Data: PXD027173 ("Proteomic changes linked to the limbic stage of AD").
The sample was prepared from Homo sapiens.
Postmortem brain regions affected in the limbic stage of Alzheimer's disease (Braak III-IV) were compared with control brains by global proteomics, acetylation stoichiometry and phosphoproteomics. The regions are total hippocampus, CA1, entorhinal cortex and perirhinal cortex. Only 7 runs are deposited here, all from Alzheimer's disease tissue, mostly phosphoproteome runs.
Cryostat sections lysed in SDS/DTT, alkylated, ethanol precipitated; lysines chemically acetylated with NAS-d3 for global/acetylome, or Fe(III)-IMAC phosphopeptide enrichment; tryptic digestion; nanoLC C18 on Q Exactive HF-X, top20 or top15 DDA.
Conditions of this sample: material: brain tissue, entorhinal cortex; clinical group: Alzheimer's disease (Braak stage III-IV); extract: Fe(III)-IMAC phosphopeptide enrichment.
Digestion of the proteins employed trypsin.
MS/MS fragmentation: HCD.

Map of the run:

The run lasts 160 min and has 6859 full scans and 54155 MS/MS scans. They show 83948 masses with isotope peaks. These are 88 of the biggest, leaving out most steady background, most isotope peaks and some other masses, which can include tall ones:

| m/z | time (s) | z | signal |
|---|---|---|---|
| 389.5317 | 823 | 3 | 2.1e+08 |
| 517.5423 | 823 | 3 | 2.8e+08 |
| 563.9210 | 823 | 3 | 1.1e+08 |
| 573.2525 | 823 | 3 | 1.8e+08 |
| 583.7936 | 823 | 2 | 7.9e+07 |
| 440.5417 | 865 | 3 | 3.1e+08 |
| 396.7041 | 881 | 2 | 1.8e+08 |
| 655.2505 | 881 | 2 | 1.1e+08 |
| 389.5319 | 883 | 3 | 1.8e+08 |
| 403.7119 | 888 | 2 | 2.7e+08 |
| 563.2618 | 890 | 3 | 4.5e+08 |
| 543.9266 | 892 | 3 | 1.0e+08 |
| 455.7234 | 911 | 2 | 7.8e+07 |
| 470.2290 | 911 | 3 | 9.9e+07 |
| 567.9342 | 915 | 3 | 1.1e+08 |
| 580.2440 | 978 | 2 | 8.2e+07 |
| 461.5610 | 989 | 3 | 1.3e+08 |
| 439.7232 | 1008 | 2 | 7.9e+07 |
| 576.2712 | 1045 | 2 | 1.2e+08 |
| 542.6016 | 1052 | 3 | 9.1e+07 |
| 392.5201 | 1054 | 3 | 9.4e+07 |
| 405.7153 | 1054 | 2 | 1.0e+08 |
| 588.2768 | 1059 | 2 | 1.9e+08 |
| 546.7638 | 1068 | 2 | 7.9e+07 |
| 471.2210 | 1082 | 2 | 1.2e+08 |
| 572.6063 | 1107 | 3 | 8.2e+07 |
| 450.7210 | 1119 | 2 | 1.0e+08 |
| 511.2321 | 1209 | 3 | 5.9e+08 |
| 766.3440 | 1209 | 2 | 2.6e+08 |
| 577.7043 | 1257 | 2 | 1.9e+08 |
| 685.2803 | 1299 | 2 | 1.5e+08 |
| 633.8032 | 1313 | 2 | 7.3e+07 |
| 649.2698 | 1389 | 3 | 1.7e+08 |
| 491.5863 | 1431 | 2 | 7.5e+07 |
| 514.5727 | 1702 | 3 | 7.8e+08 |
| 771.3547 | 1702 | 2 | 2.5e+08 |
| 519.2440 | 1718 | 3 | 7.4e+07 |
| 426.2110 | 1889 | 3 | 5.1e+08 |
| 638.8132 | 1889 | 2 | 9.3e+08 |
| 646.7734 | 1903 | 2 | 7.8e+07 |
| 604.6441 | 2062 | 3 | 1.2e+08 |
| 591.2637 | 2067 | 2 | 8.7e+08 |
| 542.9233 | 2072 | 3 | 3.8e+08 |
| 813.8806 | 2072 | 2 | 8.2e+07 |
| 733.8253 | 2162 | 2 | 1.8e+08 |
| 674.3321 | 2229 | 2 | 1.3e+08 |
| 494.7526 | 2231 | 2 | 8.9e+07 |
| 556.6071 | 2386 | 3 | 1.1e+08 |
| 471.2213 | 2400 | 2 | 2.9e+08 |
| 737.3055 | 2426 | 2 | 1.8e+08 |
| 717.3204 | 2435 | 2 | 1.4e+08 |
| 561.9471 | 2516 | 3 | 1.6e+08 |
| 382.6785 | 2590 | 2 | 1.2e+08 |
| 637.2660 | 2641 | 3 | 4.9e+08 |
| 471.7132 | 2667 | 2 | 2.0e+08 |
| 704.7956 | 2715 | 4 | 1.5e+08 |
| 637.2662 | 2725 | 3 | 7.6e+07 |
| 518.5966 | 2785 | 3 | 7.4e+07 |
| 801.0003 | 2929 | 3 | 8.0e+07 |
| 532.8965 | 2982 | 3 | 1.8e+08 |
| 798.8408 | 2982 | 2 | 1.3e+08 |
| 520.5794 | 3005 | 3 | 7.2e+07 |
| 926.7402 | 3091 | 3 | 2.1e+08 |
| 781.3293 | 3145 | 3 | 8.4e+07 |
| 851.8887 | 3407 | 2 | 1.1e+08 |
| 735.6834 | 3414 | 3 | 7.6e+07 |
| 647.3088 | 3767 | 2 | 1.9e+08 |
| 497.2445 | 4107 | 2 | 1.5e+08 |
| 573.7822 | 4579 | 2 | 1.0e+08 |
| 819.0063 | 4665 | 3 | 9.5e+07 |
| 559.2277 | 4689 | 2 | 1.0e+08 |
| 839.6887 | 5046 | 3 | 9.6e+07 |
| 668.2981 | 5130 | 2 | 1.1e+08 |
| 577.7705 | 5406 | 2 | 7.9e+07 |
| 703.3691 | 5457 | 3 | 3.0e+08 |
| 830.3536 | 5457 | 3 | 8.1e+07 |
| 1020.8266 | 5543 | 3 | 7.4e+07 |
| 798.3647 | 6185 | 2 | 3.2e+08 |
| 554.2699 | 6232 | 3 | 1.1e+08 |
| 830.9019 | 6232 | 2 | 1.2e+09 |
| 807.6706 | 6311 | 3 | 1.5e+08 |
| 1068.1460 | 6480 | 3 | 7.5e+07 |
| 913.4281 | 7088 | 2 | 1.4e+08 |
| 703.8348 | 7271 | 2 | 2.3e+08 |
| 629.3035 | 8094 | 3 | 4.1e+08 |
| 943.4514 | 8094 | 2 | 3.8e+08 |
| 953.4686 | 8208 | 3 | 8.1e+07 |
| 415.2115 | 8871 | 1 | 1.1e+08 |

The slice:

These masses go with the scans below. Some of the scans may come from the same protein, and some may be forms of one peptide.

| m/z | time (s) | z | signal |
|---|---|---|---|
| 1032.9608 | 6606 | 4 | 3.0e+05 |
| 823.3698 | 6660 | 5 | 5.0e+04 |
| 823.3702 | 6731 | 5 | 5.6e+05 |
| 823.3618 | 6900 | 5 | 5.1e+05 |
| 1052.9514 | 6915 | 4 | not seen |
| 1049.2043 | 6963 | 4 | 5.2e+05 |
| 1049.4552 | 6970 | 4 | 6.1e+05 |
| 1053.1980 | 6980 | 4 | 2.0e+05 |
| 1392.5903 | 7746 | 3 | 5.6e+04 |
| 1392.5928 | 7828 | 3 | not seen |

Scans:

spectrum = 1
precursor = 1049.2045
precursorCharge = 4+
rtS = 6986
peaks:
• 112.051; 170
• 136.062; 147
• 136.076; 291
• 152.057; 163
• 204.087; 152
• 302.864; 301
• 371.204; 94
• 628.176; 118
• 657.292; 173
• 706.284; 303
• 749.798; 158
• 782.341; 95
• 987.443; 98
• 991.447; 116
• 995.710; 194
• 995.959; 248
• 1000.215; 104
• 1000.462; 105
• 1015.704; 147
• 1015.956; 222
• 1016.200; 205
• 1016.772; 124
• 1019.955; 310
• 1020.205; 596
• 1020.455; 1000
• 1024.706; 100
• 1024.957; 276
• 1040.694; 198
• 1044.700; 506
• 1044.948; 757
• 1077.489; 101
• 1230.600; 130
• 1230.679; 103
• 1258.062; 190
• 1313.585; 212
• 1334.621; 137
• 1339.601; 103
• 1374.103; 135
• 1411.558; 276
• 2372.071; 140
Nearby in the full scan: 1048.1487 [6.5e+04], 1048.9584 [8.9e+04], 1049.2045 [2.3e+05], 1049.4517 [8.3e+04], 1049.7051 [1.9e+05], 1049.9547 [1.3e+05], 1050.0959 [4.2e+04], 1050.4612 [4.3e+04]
Labelled peaks:
- 136.08: immonium Y
- 371.20: y3
- 628.18: b5-NH3
- 657.29: y12-H3PO4++
- 706.28: y12++
- 749.80: y13++
- 782.34: y14-H3PO4++
- 987.44: b19-NH3++
- 995.96: b19++
- 1044.70: precursor-NH3++++
- 1044.95: precursor-NH3++++ 13C
- 1258.06: b24-NH3++
- 1313.59: y12-H3PO4
- 1339.60: b13
- 1411.56: y12
Candidates, best first: {"QS[+79.9663]PDHPTVGAGVLHITENGPTEVDYSPS[+79.9663]DMQDSSLSHK selected as M+1": 0.20, "QS[+79.9663]PDHPTVGAGVLHITENGPTEVDYSPSDMQDS[+79.9663]SLSHK selected as M+1": 0.20, "QS[+79.9663]PDHPTVGAGVLHITENGPTEVDYSPSDMQDSS[+79.9663]LSHK selected as M+1": 0.15}
Same sequence; the site is what is uncertain.
Source protein: Microtubule-associated protein 1B (MAP1B, P46821), if the peptide is right

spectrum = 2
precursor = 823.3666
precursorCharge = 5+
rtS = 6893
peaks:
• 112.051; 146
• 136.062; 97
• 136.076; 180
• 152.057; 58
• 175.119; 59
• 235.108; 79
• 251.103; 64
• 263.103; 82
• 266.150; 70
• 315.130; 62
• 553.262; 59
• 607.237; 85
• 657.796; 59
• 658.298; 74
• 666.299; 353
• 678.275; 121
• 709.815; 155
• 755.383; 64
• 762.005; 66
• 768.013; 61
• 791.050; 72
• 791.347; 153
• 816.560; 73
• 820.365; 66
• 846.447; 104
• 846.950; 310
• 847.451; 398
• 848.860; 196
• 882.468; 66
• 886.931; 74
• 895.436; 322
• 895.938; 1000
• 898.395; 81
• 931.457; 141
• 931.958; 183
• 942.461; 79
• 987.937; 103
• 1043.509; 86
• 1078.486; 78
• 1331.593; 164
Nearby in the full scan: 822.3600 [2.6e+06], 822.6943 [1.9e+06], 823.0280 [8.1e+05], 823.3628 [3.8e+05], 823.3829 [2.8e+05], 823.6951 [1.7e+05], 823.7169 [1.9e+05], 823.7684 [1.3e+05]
Labelled peaks:
- 136.08: immonium Y
- 666.30: y12++
- 709.82: y13++
- 791.35: y14++
- 848.86: y15++
- 898.40: y16++
- 1331.59: y12
Candidates, best first: {"QS[+79.9663]PDHPTVGAGVLHITENGPTEVDYSPSDMQDSSLSHK": 0.35, "QSPDHPTVGAGVLHIT[+79.9663]ENGPTEVDYSPSDMQDSSLSHK": 0.10, "QSPDHPTVGAGVLHITENGPT[+79.9663]EVDYSPSDMQDSSLSHK": 0.10, "QSPDHPT[+79.9663]VGAGVLHITENGPTEVDYSPSDMQDSSLSHK": 0.05}
Same sequence; the site is what is uncertain.
Source protein: Microtubule-associated protein 1B (MAP1B, P46821), if the peptide is right

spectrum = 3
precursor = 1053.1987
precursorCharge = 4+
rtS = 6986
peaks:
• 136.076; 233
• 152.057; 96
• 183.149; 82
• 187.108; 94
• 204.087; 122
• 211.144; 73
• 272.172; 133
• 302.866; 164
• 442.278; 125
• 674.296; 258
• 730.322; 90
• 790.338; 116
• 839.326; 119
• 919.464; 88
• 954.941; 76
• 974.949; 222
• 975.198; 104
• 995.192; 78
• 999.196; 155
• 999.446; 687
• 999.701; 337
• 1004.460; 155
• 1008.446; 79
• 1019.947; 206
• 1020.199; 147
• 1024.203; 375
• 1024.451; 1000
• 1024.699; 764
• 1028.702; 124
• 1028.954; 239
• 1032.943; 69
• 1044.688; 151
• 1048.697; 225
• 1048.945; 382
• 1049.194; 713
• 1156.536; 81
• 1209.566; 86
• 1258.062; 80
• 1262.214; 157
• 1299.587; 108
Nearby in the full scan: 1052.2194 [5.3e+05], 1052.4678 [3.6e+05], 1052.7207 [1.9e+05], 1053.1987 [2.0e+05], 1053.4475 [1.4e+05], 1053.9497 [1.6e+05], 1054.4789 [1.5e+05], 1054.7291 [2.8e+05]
Labelled peaks:
- 136.08: immonium Y
- 674.30: y12++
- 730.32: b14-NH3++
- 790.34: y14-H3PO4++
- 839.33: y14++
- 1048.70: precursor-NH3++++
- 1048.95: precursor-NH3++++ 13C
- 1049.19: precursor-NH3++++ 13C2
- 1156.54: y32+++
- 1258.06: b24-NH3++
Candidates, best first: {"QS[+79.9663]PDHPTVGAGVLHITENGPTEVDYS[+79.9663]PSDM[+15.9949]QDSSLSHK selected as M+1": 0.30, "QSPDHPT[+79.9663]VGAGVLHITENGPTEVDYS[+79.9663]PSDM[+15.9949]QDSSLSHK selected as M+1": 0.05}
Same sequence; the site is what is uncertain.
Source protein: Microtubule-associated protein 1B (MAP1B, P46821), if the peptide is right

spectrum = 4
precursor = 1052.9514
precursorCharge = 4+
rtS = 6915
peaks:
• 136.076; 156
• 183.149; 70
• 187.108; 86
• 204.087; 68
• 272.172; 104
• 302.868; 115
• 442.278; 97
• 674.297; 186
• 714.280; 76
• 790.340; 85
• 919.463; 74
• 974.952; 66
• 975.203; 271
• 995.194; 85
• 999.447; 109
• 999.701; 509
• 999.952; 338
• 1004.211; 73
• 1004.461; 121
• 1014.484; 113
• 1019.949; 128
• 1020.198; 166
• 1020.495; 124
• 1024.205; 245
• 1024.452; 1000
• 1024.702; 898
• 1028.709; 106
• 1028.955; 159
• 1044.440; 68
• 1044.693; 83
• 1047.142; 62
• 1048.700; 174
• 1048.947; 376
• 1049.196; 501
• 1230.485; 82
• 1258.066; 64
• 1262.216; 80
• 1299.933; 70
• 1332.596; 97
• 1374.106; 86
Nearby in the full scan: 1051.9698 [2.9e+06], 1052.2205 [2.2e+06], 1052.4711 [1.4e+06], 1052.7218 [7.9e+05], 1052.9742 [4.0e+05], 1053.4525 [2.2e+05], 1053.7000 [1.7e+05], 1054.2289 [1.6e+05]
Labelled peaks:
- 136.08: immonium Y
- 674.30: y12++
- 790.34: y14-H3PO4++
- 1047.14: y28+++
- 1048.70: precursor-NH3++++
- 1048.95: precursor-NH3++++ 13C
- 1049.20: precursor-NH3++++ 13C2
- 1258.07: b24-NH3++
Candidates, best first: {"QS[+79.9663]PDHPTVGAGVLHITENGPTEVDYS[+79.9663]PSDM[+15.9949]QDSSLSHK": 0.20, "QS[+79.9663]PDHPTVGAGVLHITENGPTEVDYSPSDM[+15.9949]QDSSLS[+79.9663]HK": 0.05}
Same sequence; the site is what is uncertain.
Source protein: Microtubule-associated protein 1B (MAP1B, P46821), if the peptide is right

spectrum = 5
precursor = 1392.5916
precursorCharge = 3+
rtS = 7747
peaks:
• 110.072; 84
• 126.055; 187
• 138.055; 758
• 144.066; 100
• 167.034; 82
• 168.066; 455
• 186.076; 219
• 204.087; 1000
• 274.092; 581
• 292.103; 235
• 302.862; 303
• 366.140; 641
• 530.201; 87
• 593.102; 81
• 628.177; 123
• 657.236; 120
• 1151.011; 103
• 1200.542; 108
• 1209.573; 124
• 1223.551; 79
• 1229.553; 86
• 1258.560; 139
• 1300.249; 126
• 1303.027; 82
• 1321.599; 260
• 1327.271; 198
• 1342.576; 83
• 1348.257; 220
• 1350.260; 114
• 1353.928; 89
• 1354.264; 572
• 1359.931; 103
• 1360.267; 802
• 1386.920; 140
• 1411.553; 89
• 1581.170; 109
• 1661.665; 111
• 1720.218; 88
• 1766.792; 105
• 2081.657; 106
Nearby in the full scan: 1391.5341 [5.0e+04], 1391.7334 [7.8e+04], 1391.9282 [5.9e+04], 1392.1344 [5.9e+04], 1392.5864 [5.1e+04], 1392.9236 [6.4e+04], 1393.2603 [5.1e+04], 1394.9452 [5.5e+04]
Labelled peaks:
- 110.07: immonium H
- 530.20: b5-H3PO4
- 628.18: b5
- 1151.01: b22++
- 1200.54: b23++
- 1359.93: precursor-H3PO4+++
- 1386.92: precursor-NH3+++
- 1411.55: y12
- 1661.67: y14
Candidates, best first: {"[-17.0265]-QS[+79.9663]PDHPTVGAGVLHITENGPTEVDYSPSDMQDSSLS[+79.9663]HK": 0.20, "[-17.0265]-QS[+79.9663]PDHPTVGAGVLHITENGPTEVDYSPSDMQDSS[+79.9663]LSHK": 0.15, "[-17.0265]-QS[+79.9663]PDHPTVGAGVLHITENGPTEVDYSPSDMQDS[+79.9663]SLSHK": 0.15, "[-17.0265]-QS[+79.9663]PDHPTVGAGVLHITENGPTEVDYSPS[+79.9663]DMQDSSLSHK": 0.05}
Same sequence; the site is what is uncertain.
Source protein: Microtubule-associated protein 1B (MAP1B, P46821), if the peptide is right

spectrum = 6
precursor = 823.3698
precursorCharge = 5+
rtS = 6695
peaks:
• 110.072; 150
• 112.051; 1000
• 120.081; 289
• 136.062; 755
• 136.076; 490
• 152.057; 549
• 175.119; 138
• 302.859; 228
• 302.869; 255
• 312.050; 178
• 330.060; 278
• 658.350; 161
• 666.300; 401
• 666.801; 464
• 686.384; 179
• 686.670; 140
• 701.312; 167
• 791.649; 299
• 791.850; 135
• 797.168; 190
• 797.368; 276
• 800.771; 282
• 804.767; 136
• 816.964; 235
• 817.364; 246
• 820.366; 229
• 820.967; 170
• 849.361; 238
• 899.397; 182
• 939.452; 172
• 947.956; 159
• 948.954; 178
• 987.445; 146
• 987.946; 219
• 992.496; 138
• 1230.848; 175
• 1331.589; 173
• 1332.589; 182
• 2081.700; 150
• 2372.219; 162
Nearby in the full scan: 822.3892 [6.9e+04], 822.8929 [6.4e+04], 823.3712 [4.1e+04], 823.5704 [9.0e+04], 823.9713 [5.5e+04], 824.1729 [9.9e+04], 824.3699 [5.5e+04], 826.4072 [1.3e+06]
Labelled peaks:
- 110.07: immonium H
- 136.08: immonium Y
- 658.35: y6
- 666.30: y12++
- 666.80: y12++ 13C
- 1331.59: y12
- 1332.59: y12 13C
Candidates, best first: {"QSPDHPTVGAGVLHITENGPTEVDYS[+79.9663]PSDMQDSSLSHK": 0.25, "QS[+79.9663]PDHPTVGAGVLHITENGPTEVDYSPSDMQDSSLSHK": 0.20, "QSPDHPT[+79.9663]VGAGVLHITENGPTEVDYSPSDMQDSSLSHK": 0.05}
Same sequence; the site is what is uncertain.
Source protein: Microtubule-associated protein 1B (MAP1B, P46821), if the peptide is right

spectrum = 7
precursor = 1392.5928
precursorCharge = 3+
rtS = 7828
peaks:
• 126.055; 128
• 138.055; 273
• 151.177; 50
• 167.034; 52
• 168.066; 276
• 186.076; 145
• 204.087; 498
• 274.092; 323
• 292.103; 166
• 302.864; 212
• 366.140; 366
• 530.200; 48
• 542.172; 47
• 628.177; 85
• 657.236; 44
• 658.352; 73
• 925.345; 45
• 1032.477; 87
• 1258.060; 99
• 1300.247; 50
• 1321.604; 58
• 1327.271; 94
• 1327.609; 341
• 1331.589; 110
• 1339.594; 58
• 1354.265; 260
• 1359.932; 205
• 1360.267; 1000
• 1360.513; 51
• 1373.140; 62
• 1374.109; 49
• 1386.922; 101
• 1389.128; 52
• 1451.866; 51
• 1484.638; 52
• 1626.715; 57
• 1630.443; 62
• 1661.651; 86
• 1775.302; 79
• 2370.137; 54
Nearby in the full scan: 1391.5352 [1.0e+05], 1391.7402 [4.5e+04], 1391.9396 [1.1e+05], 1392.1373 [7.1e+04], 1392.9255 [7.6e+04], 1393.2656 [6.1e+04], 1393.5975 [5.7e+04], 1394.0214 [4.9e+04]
Labelled peaks:
- 530.20: b5-H3PO4
- 628.18: b5
- 658.35: y6
- 925.35: b8
- 1032.48: y9
- 1258.06: b24++
- 1331.59: y12
- 1339.59: b25++
- 1359.93: precursor-H3PO4+++
- 1374.11: b26-H3PO4++
- 1386.92: precursor-NH3+++
- 1661.65: y14
Candidates, best first: {"[-17.0265]-QS[+79.9663]PDHPTVGAGVLHITENGPTEVDYS[+79.9663]PSDMQDSSLSHK": 0.55}
Source protein: Microtubule-associated protein 1B (MAP1B, P46821), if the peptide is right

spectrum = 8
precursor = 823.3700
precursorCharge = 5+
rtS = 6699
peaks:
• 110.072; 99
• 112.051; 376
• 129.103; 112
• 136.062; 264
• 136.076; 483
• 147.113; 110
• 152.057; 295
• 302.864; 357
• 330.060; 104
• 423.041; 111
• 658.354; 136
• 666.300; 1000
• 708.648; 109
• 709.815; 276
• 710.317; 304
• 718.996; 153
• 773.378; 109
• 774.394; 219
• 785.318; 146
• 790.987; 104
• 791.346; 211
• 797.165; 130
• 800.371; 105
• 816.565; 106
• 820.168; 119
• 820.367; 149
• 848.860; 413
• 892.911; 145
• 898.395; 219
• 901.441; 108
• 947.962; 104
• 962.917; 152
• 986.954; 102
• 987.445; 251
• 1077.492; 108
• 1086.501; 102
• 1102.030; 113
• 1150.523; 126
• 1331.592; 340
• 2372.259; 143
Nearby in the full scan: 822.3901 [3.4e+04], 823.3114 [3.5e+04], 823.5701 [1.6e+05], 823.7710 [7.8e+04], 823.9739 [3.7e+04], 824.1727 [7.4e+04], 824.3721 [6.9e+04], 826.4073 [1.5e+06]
Labelled peaks:
- 110.07: immonium H
- 129.10: y1-H2O
- 136.08: immonium Y
- 147.11: y1
- 658.35: y6
- 666.30: y12++
- 709.82: y13++
- 710.32: y13++ 13C
- 773.38: y7
- 791.35: y14++
- 848.86: y15++
- 898.40: y16++
- 901.44: y8
- 962.92: y17++
- 986.95: b19-H2O++
- 987.45: b19-NH3++
- 1086.50: b21-NH3++
- 1150.52: b22-H2O++
- 1331.59: y12
Candidates, best first: {"QS[+79.9663]PDHPTVGAGVLHITENGPTEVDYSPSDMQDSSLSHK": 0.55, "QSPDHPT[+79.9663]VGAGVLHITENGPTEVDYSPSDMQDSSLSHK": 0.15, "QSPDHPTVGAGVLHIT[+79.9663]ENGPTEVDYSPSDMQDSSLSHK": 0.10, "QSPDHPTVGAGVLHITENGPT[+79.9663]EVDYSPSDMQDSSLSHK": 0.05}
Same sequence; the site is what is uncertain.
Source protein: Microtubule-associated protein 1B (MAP1B, P46821)

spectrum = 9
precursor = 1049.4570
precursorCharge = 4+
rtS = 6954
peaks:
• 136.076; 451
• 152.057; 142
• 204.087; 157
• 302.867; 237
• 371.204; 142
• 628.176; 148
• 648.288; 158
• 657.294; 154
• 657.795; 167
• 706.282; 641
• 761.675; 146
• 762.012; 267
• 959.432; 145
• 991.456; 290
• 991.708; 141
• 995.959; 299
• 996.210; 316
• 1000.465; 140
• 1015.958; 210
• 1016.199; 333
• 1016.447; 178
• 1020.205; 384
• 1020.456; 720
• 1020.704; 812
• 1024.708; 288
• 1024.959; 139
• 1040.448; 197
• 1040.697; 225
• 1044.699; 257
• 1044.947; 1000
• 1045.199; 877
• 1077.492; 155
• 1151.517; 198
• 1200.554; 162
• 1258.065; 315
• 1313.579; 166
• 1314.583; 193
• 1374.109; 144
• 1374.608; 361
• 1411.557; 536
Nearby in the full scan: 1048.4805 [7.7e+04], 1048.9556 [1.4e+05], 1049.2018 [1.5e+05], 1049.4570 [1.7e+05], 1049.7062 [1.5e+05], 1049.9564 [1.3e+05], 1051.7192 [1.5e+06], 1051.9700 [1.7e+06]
Labelled peaks:
- 136.08: immonium Y
- 371.20: y3
- 628.18: b5-NH3
- 657.29: y12-H3PO4++
- 657.80: y12-H3PO4++ 13C
- 706.28: y12++
- 995.96: b19++
- 1044.70: precursor-NH3++++
- 1044.95: precursor-NH3++++ 13C
- 1045.20: precursor-NH3++++ 13C2
- 1200.55: b23-NH3++
- 1258.07: b24-NH3++
- 1313.58: y12-H3PO4
- 1314.58: y12-H3PO4 13C
- 1411.56: y12
Candidates, best first: {"QS[+79.9663]PDHPTVGAGVLHITENGPTEVDYSPSDMQDS[+79.9663]SLSHK selected as M+2": 0.20, "QS[+79.9663]PDHPTVGAGVLHITENGPTEVDYSPSDMQDSS[+79.9663]LSHK selected as M+2": 0.20, "QS[+79.9663]PDHPTVGAGVLHITENGPTEVDYSPS[+79.9663]DMQDSSLSHK selected as M+2": 0.10}
Same sequence; the site is what is uncertain.
Source protein: Microtubule-associated protein 1B (MAP1B, P46821), if the peptide is right

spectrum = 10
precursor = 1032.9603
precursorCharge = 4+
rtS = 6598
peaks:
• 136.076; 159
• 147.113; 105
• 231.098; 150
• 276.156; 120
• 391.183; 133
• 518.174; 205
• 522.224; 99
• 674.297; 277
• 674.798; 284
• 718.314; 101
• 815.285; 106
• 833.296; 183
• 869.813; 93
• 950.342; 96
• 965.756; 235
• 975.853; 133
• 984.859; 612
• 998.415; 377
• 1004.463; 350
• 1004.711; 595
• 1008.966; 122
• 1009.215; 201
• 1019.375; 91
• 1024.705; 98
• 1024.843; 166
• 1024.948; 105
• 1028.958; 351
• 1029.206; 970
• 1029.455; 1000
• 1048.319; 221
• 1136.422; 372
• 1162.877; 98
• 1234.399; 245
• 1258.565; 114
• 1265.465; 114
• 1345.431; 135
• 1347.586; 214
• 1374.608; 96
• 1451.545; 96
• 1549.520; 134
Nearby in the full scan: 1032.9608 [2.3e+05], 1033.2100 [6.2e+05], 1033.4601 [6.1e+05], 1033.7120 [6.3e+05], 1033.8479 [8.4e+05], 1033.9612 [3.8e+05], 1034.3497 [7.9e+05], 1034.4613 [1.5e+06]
Labelled peaks:
- 136.08: immonium Y
- 147.11: y1
- 674.30: y12++
- 674.80: y12++ 13C
- 1029.46: b11-H2O
- 1347.59: y12
Candidates, best first: {"QSPDHPTVGAGVLHITENGPTEVDYS[+79.9663]PSDM[+15.9949]QDSSLSHK": 0.25, "QS[+79.9663]PDHPTVGAGVLHITENGPTEVDYSPSDM[+15.9949]QDSSLSHK": 0.15}
Same sequence; the site is what is uncertain.
Source protein: Microtubule-associated protein 1B (MAP1B, P46821), if the peptide is right

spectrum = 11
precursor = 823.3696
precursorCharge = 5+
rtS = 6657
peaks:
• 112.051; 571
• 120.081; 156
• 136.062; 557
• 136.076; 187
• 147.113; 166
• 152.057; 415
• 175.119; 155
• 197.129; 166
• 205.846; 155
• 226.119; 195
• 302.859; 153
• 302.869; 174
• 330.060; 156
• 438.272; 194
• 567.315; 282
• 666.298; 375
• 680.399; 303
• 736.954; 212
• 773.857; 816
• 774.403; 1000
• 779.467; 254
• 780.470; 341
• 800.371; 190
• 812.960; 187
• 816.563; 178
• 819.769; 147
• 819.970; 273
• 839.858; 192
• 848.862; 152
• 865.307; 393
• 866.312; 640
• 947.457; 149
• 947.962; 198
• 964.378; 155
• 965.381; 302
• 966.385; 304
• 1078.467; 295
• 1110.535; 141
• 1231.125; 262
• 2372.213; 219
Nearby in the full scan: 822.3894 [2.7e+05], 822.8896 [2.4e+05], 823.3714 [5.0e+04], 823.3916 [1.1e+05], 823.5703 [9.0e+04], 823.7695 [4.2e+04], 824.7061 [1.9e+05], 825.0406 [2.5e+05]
Labelled peaks:
- 136.08: immonium Y
- 147.11: y1
- 666.30: y12++
- 819.77: precursor-H2O^5
- 819.97: precursor-NH3^5
- 839.86: y15-H2O++
- 848.86: y15++
- 1110.54: b22-H3PO4++
Candidates, best first: {"QS[+79.9663]PDHPTVGAGVLHITENGPTEVDYSPSDMQDSSLSHK": 0.30, "QSPDHPT[+79.9663]VGAGVLHITENGPTEVDYSPSDMQDSSLSHK": 0.10, "QSPDHPTVGAGVLHIT[+79.9663]ENGPTEVDYSPSDMQDSSLSHK": 0.05, "QSPDHPTVGAGVLHITENGPTEVDYS[+79.9663]PSDMQDSSLSHK": 0.05}
Same sequence; the site is what is uncertain.
Source protein: Microtubule-associated protein 1B (MAP1B, P46821), if the peptide is right

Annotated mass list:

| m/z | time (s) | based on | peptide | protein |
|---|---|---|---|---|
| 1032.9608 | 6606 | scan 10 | QSPDHPTVGAGVLHITENGPTEVDYS[+79.9663]PSDM[+15.9949]QDSSLSHK (only a guess) | MAP1B, if the peptide is right |
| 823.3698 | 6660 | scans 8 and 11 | QS[+79.9663]PDHPTVGAGVLHITENGPTEVDYSPSDMQDSSLSHK (site uncertain) | MAP1B |
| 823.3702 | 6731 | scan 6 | QSPDHPTVGAGVLHITENGPTEVDYS[+79.9663]PSDMQDSSLSHK (only a guess) | MAP1B, if the peptide is right |
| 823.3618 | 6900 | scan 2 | QS[+79.9663]PDHPTVGAGVLHITENGPTEVDYSPSDMQDSSLSHK (only a guess) | MAP1B, if the peptide is right |
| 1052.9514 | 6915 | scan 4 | QS[+79.9663]PDHPTVGAGVLHITENGPTEVDYS[+79.9663]PSDM[+15.9949]QDSSLSHK (only a guess) | MAP1B, if the peptide is right |
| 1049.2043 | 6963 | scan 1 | QS[+79.9663]PDHPTVGAGVLHITENGPTEVDYSPS[+79.9663]DMQDSSLSHK selected as M+1 (only a guess) | MAP1B, if the peptide is right |
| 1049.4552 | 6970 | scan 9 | QS[+79.9663]PDHPTVGAGVLHITENGPTEVDYSPSDMQDS[+79.9663]SLSHK selected as M+2 (only a guess) | MAP1B, if the peptide is right |
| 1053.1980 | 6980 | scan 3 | QS[+79.9663]PDHPTVGAGVLHITENGPTEVDYS[+79.9663]PSDM[+15.9949]QDSSLSHK selected as M+1 (only a guess) | MAP1B, if the peptide is right |
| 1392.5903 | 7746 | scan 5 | [-17.0265]-QS[+79.9663]PDHPTVGAGVLHITENGPTEVDYSPSDMQDSSLS[+79.9663]HK (only a guess) | MAP1B, if the peptide is right |
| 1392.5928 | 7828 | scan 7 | [-17.0265]-QS[+79.9663]PDHPTVGAGVLHITENGPTEVDYS[+79.9663]PSDMQDSSLSHK (uncertain) | MAP1B, if the peptide is right |